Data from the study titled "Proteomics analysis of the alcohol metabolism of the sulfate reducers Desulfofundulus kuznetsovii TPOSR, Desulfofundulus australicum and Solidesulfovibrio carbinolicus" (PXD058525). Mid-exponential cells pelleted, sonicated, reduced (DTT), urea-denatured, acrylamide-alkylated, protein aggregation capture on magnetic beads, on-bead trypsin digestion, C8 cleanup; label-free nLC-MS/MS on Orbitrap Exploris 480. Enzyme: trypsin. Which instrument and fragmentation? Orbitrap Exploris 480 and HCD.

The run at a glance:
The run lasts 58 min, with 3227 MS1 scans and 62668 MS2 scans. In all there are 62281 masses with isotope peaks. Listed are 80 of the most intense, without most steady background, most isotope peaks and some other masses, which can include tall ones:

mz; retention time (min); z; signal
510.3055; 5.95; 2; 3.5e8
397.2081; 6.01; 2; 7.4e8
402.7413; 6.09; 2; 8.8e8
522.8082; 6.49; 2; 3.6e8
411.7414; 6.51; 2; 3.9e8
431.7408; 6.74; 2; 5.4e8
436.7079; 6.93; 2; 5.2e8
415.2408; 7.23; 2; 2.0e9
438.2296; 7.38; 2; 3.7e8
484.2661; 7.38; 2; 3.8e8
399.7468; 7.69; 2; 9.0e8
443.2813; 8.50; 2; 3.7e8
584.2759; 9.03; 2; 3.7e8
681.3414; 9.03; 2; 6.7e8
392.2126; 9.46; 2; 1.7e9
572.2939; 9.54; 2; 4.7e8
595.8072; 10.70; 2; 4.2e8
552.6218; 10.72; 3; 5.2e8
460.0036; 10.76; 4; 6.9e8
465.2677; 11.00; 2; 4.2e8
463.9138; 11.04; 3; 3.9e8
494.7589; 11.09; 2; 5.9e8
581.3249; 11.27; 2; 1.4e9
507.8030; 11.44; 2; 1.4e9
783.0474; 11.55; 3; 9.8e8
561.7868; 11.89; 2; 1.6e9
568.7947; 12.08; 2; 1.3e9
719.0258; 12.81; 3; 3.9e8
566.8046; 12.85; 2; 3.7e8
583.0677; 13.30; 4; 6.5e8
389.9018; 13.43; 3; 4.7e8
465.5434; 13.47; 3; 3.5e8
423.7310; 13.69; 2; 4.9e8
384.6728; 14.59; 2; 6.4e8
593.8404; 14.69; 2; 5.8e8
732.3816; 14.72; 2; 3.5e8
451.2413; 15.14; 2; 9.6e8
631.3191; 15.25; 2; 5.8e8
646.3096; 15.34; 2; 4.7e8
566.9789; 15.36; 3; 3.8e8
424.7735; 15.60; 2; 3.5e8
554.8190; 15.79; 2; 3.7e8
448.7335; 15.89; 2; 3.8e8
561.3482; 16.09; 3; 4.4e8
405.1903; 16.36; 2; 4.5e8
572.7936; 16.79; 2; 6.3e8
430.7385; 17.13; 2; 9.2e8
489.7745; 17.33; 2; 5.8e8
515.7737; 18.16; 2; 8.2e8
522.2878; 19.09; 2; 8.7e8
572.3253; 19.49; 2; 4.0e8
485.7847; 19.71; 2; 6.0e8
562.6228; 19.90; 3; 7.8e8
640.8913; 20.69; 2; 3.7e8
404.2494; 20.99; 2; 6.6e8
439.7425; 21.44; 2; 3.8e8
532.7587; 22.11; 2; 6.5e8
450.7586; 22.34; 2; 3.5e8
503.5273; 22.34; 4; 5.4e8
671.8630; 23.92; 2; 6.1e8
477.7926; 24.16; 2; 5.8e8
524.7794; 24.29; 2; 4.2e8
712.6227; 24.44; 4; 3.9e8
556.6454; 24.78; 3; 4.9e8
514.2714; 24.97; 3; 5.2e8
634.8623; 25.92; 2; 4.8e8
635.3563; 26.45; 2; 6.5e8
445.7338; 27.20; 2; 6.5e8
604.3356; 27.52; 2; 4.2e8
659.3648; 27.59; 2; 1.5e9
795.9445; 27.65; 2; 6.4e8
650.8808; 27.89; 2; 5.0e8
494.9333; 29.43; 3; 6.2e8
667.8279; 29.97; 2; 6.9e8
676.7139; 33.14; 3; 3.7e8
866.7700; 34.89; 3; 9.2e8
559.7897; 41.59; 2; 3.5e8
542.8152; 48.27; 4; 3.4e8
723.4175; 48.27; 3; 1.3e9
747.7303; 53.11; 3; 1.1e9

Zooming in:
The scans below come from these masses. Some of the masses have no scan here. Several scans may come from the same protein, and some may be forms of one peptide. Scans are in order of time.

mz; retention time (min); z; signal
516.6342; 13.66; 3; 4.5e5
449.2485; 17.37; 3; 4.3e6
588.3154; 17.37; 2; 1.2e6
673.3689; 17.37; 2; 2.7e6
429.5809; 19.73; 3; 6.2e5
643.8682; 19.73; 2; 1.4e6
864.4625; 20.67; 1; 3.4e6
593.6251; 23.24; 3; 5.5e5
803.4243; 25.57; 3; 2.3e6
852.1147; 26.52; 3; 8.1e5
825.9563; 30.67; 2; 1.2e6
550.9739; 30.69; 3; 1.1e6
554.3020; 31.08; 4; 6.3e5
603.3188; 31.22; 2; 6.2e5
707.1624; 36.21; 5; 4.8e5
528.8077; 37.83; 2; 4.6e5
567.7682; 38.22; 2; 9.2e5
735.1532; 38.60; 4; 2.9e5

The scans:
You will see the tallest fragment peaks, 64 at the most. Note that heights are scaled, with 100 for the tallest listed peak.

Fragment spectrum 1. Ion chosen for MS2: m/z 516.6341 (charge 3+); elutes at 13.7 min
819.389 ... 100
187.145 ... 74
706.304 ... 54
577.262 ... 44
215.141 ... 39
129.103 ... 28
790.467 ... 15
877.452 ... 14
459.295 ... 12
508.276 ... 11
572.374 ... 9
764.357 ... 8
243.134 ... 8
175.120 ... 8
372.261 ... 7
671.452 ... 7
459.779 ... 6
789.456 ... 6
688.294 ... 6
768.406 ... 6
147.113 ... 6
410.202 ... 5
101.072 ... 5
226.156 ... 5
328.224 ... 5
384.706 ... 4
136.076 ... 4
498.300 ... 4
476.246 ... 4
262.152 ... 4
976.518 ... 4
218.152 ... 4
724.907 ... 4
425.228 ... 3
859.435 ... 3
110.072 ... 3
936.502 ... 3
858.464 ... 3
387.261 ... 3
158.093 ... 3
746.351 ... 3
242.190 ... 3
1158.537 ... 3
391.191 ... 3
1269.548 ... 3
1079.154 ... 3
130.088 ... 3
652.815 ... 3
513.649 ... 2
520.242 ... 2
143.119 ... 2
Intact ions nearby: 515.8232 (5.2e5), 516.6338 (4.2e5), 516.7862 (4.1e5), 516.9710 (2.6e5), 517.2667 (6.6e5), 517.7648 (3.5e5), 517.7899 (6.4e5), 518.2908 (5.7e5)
Call: VYREESLVISPKK
Reliability: 0.90
Peak assignments: 129.103 [y1-H2O]; 877.452 [b7]; 459.295 [y4]; 572.374 [y5]; 764.357 [b6]; 372.261 [y3]; 671.452 [y6]; 147.113 [y1]; 136.076 [immonium Y]; 976.518 [b8]; 724.907 [y12^2]; 859.435 [b7-H2O]; 746.351 [b6-H2O]; 130.088 [y1-NH3]
Apparently also in the isolation window: TLLEGEESR (2+), giving 175.120 [y1]; 215.141 [b2]; 262.152 [y2]; 328.224 [b3]; 520.242 [y4]; 577.262 [y5]; 706.304 [y6]; 819.389 [y7]

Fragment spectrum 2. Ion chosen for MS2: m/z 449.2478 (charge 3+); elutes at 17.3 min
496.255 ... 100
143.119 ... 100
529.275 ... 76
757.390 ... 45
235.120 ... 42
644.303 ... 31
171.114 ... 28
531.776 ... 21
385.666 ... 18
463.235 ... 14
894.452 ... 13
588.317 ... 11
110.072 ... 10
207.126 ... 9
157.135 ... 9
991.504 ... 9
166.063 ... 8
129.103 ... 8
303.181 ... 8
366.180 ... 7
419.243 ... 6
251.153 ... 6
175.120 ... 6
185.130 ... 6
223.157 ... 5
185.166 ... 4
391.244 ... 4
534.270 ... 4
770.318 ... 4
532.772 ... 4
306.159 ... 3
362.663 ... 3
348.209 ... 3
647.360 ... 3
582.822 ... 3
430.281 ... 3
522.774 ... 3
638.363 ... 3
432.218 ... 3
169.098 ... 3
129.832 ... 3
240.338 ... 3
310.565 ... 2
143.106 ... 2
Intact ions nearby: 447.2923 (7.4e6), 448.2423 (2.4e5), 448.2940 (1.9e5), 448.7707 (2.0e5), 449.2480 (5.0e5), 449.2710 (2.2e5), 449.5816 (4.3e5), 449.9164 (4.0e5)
Call: AVIAPHIDPEAGR
Reliability: 0.99
Peak assignments: 496.255 [y9^2]; 143.119 [a2]; 529.275 [y5]; 757.390 [y7]; 235.120 [internal-PH]; 644.303 [y6]; 171.114 [b2]; 531.776 [y10^2]; 463.235 [internal-PHID]; 894.452 [y8]; 588.317 [y11^2]; 110.072 [immonium H]; 207.126 [internal-PH-CO]; 157.135 [internal-IA-CO]; 991.504 [y9]; 303.181 [y3]; 366.180 [internal-HID]; 419.243 [internal-IAPH]; 251.153 [internal-HI]; 175.120 [y1]; 185.130 [internal-IA]; 223.157 [internal-HI-CO]; 306.159 [internal-APH]; 522.774 [y10-H2O^2]; 432.218 [y4]; 169.098 [internal-AP]

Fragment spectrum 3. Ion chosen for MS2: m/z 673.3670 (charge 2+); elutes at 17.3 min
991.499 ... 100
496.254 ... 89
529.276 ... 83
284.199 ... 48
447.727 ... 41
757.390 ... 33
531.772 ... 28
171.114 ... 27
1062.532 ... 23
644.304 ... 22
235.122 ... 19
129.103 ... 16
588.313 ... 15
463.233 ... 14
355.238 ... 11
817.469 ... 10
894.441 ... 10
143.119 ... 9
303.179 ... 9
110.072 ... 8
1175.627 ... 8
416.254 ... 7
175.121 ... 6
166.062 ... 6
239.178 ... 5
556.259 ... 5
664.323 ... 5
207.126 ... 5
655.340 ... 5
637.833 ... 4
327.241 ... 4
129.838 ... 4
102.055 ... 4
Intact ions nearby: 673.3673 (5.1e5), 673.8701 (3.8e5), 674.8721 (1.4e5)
Same neutral mass as scan 2, in a different charge state and at about the same time. Recurring here: that scan's y5, y6, y7, y8, y9, y9^2, y10^2 and y11^2.
Call: AVIAPHIDPEAGR
Reliability: 0.99
Peak assignments: 991.499 [y9]; 496.254 [y9^2]; 529.276 [y5]; 284.199 [b3]; 447.727 [y8^2]; 757.390 [y7]; 531.772 [y10^2]; 171.114 [b2]; 1062.532 [y10]; 644.304 [y6]; 235.122 [internal-PH]; 588.313 [y11^2]; 463.233 [internal-PHID]; 355.238 [b4]; 817.469 [b8]; 894.441 [y8]; 143.119 [a2]; 303.179 [y3]; 110.072 [immonium H]; 1175.627 [y11]; 175.121 [y1]; 207.126 [internal-PH-CO]; 327.241 [a4]; 102.055 [immonium E]

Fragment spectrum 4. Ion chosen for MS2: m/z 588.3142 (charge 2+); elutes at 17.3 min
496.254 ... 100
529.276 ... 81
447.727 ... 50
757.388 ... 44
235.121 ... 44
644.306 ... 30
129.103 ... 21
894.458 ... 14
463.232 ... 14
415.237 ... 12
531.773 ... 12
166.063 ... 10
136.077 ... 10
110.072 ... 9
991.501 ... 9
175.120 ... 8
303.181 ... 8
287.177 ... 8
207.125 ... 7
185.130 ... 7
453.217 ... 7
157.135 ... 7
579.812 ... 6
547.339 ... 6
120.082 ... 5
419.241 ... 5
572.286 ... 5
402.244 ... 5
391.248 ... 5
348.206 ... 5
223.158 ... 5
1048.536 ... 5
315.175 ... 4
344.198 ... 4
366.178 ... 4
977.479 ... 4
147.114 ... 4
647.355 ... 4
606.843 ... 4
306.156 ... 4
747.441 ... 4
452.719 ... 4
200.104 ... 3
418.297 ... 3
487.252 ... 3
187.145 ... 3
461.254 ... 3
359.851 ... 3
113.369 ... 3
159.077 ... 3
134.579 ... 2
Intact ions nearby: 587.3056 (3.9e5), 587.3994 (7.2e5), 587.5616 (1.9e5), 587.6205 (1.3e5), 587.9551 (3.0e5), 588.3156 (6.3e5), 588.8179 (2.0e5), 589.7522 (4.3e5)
Against scan 3, this peptide measures about 170.11 Da lighter. The two peak together, so the shorter may have broken off the longer in the ion source. Shared peaks include scan 3's y3, y5, y6, y7, y8^2, y9, y9^2 and y10^2. Moved by the same mass: that scan's b4 to 185.130 (b2 here), b8 to 647.355 (b6 here).
Call: IAPHIDPEAGR
Reliability: 0.99
Peak assignments: 496.254 [y9^2]; 529.276 [y5]; 447.727 [y8^2]; 757.388 [y7]; 235.121 [internal-PH]; 644.306 [y6]; 463.232 [internal-PHID]; 531.773 [y10^2]; 110.072 [immonium H]; 991.501 [y9]; 175.120 [y1]; 303.181 [y3]; 207.125 [internal-PH-CO]; 185.130 [b2]; 157.135 [a2]; 419.241 [b4]; 391.248 [a4]; 348.206 [internal-PHI]; 315.175 [b6-H2O^2]; 366.178 [internal-HID]; 647.355 [b6]; 306.156 [internal-APH]; 487.252 [y9-H2O^2]

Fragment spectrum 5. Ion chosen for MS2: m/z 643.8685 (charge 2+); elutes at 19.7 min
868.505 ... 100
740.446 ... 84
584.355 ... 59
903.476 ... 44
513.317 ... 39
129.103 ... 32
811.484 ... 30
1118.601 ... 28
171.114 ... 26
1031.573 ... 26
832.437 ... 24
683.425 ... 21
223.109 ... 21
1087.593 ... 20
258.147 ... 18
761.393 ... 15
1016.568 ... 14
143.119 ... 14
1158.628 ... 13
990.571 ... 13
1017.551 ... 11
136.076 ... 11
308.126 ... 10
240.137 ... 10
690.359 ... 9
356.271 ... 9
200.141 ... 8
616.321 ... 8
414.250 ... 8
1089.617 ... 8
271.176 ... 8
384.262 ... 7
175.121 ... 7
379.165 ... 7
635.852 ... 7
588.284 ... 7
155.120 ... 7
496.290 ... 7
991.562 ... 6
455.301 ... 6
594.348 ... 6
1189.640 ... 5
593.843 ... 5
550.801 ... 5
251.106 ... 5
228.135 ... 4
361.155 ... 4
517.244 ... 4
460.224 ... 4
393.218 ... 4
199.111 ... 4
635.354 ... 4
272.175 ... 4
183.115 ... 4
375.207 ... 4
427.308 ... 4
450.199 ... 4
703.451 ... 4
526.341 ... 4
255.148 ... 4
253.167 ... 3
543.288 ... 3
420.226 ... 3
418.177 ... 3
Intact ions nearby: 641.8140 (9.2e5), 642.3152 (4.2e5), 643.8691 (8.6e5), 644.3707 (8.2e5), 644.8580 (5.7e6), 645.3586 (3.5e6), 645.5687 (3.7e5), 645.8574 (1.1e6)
Call: KAAIAAAFEAAPR
Reliability: 0.99
Peak assignments: 903.476 [y9]; 832.437 [y8]; 1087.593 [y11]; 761.393 [y7]; 1016.568 [y10]; 1158.628 [y12]; 240.137 [internal-AAP]; 690.359 [y6]; 356.271 [a4]; 200.141 [b2]; 414.250 [y4]; 271.176 [b3]; 384.262 [b4]; 175.121 [y1]; 455.301 [b5]; 635.354 [precursor-NH3^2]; 272.175 [y2]; 183.115 [b2-NH3]; 427.308 [a5]; 526.341 [b6]; 255.148 [y2-NH3]; 253.167 [b3-H2O]; 543.288 [y5]
Apparently also in the isolation window: VASYGAGVAPGALR (2+), giving 171.114 [b2]; 258.147 [b3]; 513.317 [y5]; 584.355 [y6]; 683.425 [y7]; 740.446 [y8]; 811.484 [y9]; 868.505 [y10]; 1031.573 [y11]; 1118.601 [y12]; 1189.640 [y13]

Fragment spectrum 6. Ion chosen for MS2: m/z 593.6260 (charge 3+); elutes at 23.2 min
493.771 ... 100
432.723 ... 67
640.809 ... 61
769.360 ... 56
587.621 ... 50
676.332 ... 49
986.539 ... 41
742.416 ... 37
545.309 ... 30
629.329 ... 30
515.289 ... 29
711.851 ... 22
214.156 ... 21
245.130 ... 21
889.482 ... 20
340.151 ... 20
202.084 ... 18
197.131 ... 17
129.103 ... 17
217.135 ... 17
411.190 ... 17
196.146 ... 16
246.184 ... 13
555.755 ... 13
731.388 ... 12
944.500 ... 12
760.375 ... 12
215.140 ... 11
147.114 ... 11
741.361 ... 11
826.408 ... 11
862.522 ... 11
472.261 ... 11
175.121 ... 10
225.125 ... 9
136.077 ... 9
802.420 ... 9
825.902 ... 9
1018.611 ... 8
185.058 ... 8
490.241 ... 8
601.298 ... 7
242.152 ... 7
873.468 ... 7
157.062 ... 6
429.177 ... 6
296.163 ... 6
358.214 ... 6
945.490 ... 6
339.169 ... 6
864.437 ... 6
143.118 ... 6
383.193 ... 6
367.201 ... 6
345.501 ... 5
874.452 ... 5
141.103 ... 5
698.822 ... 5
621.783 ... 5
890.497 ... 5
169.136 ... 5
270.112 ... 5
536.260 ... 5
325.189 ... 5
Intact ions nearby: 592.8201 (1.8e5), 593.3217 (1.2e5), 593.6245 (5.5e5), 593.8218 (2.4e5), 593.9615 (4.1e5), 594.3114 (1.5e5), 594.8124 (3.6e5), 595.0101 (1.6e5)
Call: QLDAAGLMDSPGYRER
Reliability: 0.99
Peak assignments: 432.723 [y7^2]; 640.809 [y11^2]; 769.360 [y14^2]; 587.621 [precursor-H2O^3]; 676.332 [y12^2]; 711.851 [y13^2]; 214.156 [a2]; 340.151 [b3-NH3]; 411.190 [b4-NH3]; 555.755 [y9^2]; 760.375 [y6-NH3]; 826.408 [y15^2+i]; 175.121 [y1]; 225.125 [b2-NH3]; 136.077 [immonium Y]; 825.902 [y15^2]; 490.241 [y8^2]; 242.152 [b2]; 339.169 [b3-H2O]; 864.437 [y7]
Apparently also in the isolation window: SNPFINPGDVK (2+), giving 147.114 [y1]; 202.084 [b2]; 246.184 [y2]; 515.289 [y5]; 629.329 [y6]; 742.416 [y7]; 889.482 [y8]; 986.539 [y9]

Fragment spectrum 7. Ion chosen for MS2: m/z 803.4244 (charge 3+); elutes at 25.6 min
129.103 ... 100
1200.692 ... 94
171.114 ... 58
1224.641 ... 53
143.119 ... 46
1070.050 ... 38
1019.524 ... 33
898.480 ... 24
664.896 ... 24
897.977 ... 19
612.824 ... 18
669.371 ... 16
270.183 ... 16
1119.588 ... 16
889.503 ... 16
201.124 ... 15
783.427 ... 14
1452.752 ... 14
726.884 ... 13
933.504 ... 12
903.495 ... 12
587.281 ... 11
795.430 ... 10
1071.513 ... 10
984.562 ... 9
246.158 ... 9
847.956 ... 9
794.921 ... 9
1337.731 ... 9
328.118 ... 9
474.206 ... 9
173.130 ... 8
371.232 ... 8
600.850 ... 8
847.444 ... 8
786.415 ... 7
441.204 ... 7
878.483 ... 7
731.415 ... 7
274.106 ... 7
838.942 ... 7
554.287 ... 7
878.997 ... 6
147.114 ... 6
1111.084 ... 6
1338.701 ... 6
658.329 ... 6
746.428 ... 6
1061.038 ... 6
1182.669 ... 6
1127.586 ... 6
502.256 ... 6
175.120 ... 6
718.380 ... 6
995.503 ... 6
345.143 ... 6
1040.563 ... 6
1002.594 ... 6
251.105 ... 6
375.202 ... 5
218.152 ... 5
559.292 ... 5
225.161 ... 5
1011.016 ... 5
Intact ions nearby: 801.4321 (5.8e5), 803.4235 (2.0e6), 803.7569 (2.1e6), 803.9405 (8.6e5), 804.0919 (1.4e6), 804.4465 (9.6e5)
Call: AVVTGDATQIDLPSHTASGLVEAR
Reliability: 0.99
Peak assignments: 171.114 [b2]; 1224.641 [y12]; 143.119 [a2]; 1070.050 [y21^2]; 1019.524 [y20^2]; 898.480 [y17^2+i]; 897.977 [y17^2]; 612.824 [y12^2]; 669.371 [y13^2]; 270.183 [b3]; 1119.588 [y22^2]; 201.124 [internal-VT]; 783.427 [y15^2]; 1452.752 [y14]; 726.884 [y14^2]; 933.504 [y18^2]; 903.495 [y9]; 246.158 [y2]; 794.921 [b16-H2O^2]; 1337.731 [y13]; 173.130 [internal-VT-CO]; 371.232 [b4]; 847.444 [y16^2]; 731.415 [y7]; 274.106 [internal-TGD]; 838.942 [y16-NH3^2]; 1111.084 [y22-NH3^2]; 1061.038 [y21-H2O^2]; 1127.586 [y11]; 175.120 [y1]; 718.380 [y14-NH3^2]; 345.143 [internal-TGDA]; 1040.563 [y10]; 375.202 [y3]; 1011.016 [y20-NH3^2]

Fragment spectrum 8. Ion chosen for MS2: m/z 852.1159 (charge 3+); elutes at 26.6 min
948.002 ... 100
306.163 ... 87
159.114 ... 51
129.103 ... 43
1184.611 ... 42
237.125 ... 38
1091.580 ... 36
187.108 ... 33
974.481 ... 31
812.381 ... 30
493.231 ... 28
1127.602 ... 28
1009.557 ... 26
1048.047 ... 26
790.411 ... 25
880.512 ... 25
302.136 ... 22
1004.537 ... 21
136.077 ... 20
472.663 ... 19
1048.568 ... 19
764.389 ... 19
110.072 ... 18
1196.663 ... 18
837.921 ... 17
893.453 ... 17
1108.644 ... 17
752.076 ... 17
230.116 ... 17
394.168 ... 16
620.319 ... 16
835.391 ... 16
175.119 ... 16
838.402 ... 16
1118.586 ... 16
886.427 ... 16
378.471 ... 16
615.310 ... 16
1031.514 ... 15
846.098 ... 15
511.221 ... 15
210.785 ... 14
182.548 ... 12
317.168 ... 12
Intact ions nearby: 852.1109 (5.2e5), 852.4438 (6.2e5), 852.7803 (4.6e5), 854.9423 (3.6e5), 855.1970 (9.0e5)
Call: SVDASSLPHKAEHSVEFQAVFLR
Reliability: 0.90
Peak assignments: 948.002 [y16^2]; 159.114 [a2]; 1184.611 [y21^2]; 1091.580 [y19^2]; 187.108 [b2]; 1009.557 [y8]; 880.512 [y7]; 302.136 [b3]; 1004.537 [y17^2]; 764.389 [b15-H2O^2]; 110.072 [immonium H]; 837.921 [b16^2]; 175.119 [y1]; 1118.586 [y20-NH3^2]; 846.098 [precursor-H2O^3]

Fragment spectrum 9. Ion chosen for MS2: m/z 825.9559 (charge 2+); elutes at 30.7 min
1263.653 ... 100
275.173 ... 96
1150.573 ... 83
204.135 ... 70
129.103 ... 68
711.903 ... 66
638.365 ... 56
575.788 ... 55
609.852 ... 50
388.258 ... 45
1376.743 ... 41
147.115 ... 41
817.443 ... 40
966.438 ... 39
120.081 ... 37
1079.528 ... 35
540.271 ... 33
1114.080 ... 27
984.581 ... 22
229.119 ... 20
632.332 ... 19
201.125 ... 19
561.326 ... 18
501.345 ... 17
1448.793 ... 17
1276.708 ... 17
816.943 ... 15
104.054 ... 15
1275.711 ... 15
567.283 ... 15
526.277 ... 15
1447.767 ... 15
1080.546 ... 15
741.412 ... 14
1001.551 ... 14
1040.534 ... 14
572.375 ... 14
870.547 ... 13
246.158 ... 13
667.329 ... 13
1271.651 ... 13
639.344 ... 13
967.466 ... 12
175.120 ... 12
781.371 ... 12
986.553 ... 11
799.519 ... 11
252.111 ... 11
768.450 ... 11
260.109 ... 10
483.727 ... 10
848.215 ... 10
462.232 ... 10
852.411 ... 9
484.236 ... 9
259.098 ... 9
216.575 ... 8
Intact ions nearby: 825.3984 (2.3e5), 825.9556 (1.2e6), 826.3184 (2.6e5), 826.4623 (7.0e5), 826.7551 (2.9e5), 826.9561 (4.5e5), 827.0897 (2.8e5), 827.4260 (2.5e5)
Call: DLFGPHNANIALIAGK
Reliability: 0.99
Peak assignments: 1263.653 [b12]; 275.173 [y3]; 1150.573 [b11]; 204.135 [y2]; 129.103 [y1-H2O]; 711.903 [y14^2]; 638.365 [y13^2]; 575.788 [b11^2]; 609.852 [y12^2]; 388.258 [y4]; 1376.743 [b13]; 147.115 [y1]; 817.443 [precursor-NH3^2]; 966.438 [b9]; 120.081 [immonium F]; 1079.528 [b10]; 540.271 [b10^2]; 984.581 [y10]; 229.119 [b2]; 632.332 [b12^2]; 201.125 [a2]; 561.326 [y11^2]; 501.345 [y5]; 1276.708 [y13+i]; 816.943 [precursor-H2O^2]; 1275.711 [y13]; 567.283 [b11-NH3^2]; 1447.767 [b14]; 572.375 [y6]; 870.547 [y9]; 667.329 [b6]; 781.371 [b7]; 799.519 [y8]; 252.111 [internal-HN]; 768.450 [y15^2]; 483.727 [b9^2]; 852.411 [b8]

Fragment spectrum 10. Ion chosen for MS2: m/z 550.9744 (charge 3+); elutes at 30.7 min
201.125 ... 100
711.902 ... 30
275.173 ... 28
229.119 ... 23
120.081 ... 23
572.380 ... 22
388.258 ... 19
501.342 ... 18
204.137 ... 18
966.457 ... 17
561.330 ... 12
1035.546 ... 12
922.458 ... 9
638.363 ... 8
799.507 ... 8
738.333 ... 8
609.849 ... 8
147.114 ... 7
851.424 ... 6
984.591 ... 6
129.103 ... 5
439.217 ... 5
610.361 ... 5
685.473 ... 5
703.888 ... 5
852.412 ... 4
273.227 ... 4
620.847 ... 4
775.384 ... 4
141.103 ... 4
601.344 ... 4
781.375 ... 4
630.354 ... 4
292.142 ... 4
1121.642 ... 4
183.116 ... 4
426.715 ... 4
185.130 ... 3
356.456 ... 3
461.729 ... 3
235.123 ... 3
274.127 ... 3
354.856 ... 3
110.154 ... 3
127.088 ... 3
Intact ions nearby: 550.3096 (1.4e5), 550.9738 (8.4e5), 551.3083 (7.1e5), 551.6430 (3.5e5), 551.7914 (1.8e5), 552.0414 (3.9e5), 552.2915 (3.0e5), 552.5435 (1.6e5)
Same neutral mass as scan 9, in a different charge state and at about the same time. Shared peaks include that scan's y5, y6, y8, y10, y11^2, y12^2, y13^2 and y14^2.
Call: DLFGPHNANIALIAGK
Reliability: 0.99
Peak assignments: 201.125 [a2]; 711.902 [y14^2]; 275.173 [y3]; 229.119 [b2]; 120.081 [immonium F]; 572.380 [y6]; 388.258 [y4]; 501.342 [y5]; 204.137 [y2]; 966.457 [b9]; 561.330 [y11^2]; 638.363 [y13^2]; 799.507 [y8]; 609.849 [y12^2]; 147.114 [y1]; 984.591 [y10]; 129.103 [y1-H2O]; 685.473 [y7]; 852.412 [b8]; 601.344 [y12-NH3^2]; 781.375 [b7]; 292.142 [internal-GPH]; 1121.642 [y11]; 185.130 [internal-IA]

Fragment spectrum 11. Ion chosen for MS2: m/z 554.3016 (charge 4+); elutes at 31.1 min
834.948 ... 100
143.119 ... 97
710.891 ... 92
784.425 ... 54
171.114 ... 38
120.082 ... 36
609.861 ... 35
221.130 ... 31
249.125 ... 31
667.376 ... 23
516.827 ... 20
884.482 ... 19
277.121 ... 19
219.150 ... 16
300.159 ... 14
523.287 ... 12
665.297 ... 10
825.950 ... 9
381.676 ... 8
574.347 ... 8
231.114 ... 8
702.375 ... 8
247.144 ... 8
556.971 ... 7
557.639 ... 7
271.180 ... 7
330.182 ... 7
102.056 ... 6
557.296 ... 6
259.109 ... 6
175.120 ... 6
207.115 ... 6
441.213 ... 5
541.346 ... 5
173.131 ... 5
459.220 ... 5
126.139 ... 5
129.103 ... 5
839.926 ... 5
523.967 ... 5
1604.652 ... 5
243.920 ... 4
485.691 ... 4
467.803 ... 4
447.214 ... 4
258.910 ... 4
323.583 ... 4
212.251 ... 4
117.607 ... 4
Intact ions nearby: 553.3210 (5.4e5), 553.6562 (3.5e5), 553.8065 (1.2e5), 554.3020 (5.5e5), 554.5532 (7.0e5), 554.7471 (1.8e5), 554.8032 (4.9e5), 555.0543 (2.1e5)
Call: GIEFVTFSDADVVRHPLVGR
Reliability: 0.99
Peak assignments: 834.948 [y15^2]; 143.119 [a2]; 710.891 [y13^2]; 784.425 [y14^2]; 171.114 [b2]; 120.082 [immonium F]; 609.861 [y11^2]; 221.130 [internal-TF-CO]; 249.125 [internal-TF]; 667.376 [y12^2]; 516.827 [y9^2]; 884.482 [y16^2]; 277.121 [internal-EF]; 219.150 [internal-FV-CO]; 300.159 [b3]; 523.287 [y14^3]; 825.950 [y15-H2O^2]; 574.347 [y10^2]; 231.114 [internal-TF-H2O]; 702.375 [y13-NH3^2]; 247.144 [internal-FV]; 556.971 [y15^3]; 271.180 [y5^2]; 102.056 [immonium E]; 259.109 [internal-EF-H2O]; 175.120 [y1]; 541.346 [y5]

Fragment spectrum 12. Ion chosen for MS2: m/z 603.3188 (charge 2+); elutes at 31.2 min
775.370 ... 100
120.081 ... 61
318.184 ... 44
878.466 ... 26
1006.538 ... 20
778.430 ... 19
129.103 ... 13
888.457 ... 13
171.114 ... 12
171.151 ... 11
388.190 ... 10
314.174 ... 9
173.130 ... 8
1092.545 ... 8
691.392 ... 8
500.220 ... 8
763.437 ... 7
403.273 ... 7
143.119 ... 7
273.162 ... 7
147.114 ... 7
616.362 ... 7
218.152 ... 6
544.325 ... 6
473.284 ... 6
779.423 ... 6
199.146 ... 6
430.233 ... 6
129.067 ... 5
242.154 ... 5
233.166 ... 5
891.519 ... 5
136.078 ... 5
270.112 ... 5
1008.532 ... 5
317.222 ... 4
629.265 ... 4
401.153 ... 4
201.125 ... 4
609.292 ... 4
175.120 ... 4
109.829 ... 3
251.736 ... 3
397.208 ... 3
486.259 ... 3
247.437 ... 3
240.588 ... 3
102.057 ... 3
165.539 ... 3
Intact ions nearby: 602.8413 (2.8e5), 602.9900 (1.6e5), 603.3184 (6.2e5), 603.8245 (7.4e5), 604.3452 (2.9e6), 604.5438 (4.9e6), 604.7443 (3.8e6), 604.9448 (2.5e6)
Call: LGFLPGDMVEK
Reliability: 0.80
Peak assignments: 775.370 [y7]; 120.081 [immonium F]; 318.184 [b3]; 129.103 [y1-H2O]; 888.457 [y8]; 171.114 [b2]; 388.190 [y7^2]; 1092.545 [y10]; 500.220 [internal-PGDMV]; 143.119 [a2]; 147.114 [y1]; 270.112 [internal-PGD]; 629.265 [internal-PGDMVE]; 401.153 [internal-PGDM]; 102.057 [immonium E]

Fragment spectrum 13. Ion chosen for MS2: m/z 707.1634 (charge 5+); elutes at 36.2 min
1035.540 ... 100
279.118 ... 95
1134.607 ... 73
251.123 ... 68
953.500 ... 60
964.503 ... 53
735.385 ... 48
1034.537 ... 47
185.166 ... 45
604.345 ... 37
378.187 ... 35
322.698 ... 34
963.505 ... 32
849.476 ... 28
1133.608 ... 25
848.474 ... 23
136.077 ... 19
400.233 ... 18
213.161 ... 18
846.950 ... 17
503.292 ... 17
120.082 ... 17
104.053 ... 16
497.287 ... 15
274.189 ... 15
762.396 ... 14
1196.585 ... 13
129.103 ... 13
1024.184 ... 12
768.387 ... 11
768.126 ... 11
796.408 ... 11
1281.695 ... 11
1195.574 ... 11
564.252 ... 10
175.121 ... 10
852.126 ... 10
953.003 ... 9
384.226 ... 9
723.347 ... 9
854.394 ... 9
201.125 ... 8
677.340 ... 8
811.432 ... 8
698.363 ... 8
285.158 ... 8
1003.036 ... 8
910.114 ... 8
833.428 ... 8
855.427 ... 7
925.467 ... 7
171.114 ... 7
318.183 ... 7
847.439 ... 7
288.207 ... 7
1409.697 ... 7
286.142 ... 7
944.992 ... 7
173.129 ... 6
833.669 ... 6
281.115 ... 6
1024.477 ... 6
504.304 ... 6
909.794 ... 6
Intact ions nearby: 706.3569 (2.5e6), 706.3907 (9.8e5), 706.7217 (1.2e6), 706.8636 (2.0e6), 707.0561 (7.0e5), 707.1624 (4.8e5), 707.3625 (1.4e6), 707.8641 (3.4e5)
Call: none found
Part of the spectrum fits: MFVADLMTSQLR (2+), giving 175.121 [y1]; 279.118 [b2]; 378.187 [b3]; 503.292 [y4]; 564.252 [b5]; 604.345 [y5]; 735.385 [y6]

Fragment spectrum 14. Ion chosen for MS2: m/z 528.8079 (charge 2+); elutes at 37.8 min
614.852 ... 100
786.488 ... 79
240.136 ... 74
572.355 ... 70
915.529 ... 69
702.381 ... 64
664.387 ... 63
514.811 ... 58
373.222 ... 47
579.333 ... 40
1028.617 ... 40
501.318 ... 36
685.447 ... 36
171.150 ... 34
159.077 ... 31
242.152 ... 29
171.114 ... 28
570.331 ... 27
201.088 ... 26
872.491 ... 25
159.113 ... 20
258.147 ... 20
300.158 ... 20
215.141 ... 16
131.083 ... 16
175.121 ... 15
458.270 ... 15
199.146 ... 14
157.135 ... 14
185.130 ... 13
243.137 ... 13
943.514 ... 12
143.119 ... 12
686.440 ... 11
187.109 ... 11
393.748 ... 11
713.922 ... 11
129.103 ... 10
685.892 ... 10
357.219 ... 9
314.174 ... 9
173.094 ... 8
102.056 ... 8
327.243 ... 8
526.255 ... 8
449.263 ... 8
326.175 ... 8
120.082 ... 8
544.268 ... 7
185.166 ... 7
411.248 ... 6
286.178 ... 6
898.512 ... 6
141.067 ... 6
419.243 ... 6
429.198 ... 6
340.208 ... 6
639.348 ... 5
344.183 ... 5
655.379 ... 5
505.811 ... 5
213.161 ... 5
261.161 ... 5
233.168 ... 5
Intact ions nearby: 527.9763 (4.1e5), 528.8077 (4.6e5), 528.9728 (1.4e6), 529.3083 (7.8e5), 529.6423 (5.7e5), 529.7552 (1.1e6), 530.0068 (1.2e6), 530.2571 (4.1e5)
Call: LAGLPWIMR
Reliability: 0.90
Peak assignments: 702.381 [y5]; 242.152 [b3]; 872.491 [y7]; 175.121 [y1]; 157.135 [a2]; 185.130 [b2]; 419.243 [y3]

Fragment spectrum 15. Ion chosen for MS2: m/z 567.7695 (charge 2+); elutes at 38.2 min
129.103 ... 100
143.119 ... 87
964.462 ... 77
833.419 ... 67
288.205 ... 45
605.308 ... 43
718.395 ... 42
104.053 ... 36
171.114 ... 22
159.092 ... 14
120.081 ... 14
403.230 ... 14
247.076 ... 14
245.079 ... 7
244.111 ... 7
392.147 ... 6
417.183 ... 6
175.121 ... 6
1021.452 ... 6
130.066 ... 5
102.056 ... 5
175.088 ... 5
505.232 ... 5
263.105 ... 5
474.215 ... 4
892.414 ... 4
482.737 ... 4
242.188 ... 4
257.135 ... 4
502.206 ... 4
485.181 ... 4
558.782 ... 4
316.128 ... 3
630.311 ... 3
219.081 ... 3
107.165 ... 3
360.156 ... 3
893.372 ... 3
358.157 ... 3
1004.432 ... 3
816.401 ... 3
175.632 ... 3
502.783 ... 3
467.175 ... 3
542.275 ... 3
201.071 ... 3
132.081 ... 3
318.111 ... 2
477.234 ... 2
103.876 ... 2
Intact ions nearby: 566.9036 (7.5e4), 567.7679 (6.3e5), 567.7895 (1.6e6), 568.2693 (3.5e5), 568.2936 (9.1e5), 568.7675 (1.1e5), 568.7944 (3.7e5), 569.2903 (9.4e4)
Call: unassigned

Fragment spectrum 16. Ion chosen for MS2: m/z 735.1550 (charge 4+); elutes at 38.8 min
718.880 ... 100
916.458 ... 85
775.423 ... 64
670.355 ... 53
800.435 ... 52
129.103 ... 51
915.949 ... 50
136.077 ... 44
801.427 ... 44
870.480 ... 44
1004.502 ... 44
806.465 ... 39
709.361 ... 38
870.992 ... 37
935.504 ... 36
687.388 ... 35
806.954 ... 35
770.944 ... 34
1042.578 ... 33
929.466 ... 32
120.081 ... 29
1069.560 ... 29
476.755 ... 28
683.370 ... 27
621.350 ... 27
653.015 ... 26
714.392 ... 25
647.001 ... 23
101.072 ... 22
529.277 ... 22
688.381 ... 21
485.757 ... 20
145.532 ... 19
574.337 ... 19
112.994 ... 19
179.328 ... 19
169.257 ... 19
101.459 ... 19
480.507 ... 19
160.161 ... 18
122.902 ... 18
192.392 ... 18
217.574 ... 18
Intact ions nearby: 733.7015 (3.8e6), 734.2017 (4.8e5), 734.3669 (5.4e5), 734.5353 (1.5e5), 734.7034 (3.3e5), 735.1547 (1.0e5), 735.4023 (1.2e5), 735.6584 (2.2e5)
Call: QGKPIYPADVEQALSVLAKEPEASLQR
Reliability: 0.90
Peak assignments: 670.355 [b6-NH3]; 800.435 [y7]; 136.077 [immonium Y]; 870.480 [y16^2]; 806.465 [y15^2]; 687.388 [b6]; 770.944 [y14^2]; 929.466 [y8]; 1069.560 [b10]; 476.755 [b9-H2O^2]; 621.350 [y11^2]; 714.392 [y13^2]; 101.072 [a1]; 529.277 [y9^2]; 485.757 [b9^2]; 574.337 [y5]

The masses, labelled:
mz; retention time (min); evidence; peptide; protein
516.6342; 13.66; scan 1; VYREESLVISPKK; PhoH-like protein (A0A4P6HPU5)
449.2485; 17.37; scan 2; AVIAPHIDPEAGR; amrB
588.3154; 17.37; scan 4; IAPHIDPEAGR; amrB
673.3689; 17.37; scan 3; AVIAPHIDPEAGR; amrB
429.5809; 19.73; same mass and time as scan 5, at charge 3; KAAIAAAFEAAPR; amrB
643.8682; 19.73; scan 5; KAAIAAAFEAAPR; amrB
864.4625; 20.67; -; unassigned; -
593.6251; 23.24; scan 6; QLDAAGLMDSPGYRER; amrB
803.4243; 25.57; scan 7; AVVTGDATQIDLPSHTASGLVEAR; PhoH-like protein (A0A4P6HPU5)
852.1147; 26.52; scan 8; SVDASSLPHKAEHSVEFQAVFLR; amrB
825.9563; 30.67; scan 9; DLFGPHNANIALIAGK; PhoH-like protein (A0A4P6HPU5)
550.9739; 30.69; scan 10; DLFGPHNANIALIAGK; PhoH-like protein (A0A4P6HPU5)
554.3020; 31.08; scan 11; GIEFVTFSDADVVRHPLVGR; PhoH-like protein (A0A4P6HPU5)
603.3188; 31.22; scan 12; LGFLPGDMVEK (uncertain); PhoH-like protein (A0A4P6HPU5), if the peptide is right
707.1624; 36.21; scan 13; unassigned; -
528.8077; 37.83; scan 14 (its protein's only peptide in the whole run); LAGLPWIMR; LysR family transcriptional regulator (A0A4P6HTK6) (rests on one peptide)
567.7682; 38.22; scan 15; unassigned; -
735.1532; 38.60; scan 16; QGKPIYPADVEQALSVLAKEPEASLQR; PhoH-like protein (A0A4P6HPU5)

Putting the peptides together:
- Scans 1, 7, 9, 10, 11 and 16: 5 peptides of PhoH-like protein (C3Y92_13200, A0A4P6HPU5, Solidesulfovibrio carbinolicus). These scans cover residues 21-36, 74-113, 262-285 and 293-312 of its 324 residues. Scan 12 may belong here too.
- Scans 2, 3, 4, 5, 6 and 8: 5 peptides of AmmeMemoRadiSam system protein B (amrB, A0A4P6HHY8, Solidesulfovibrio carbinolicus). These scans cover residues 84-112, 152-164 and 231-253 of its 408 residues.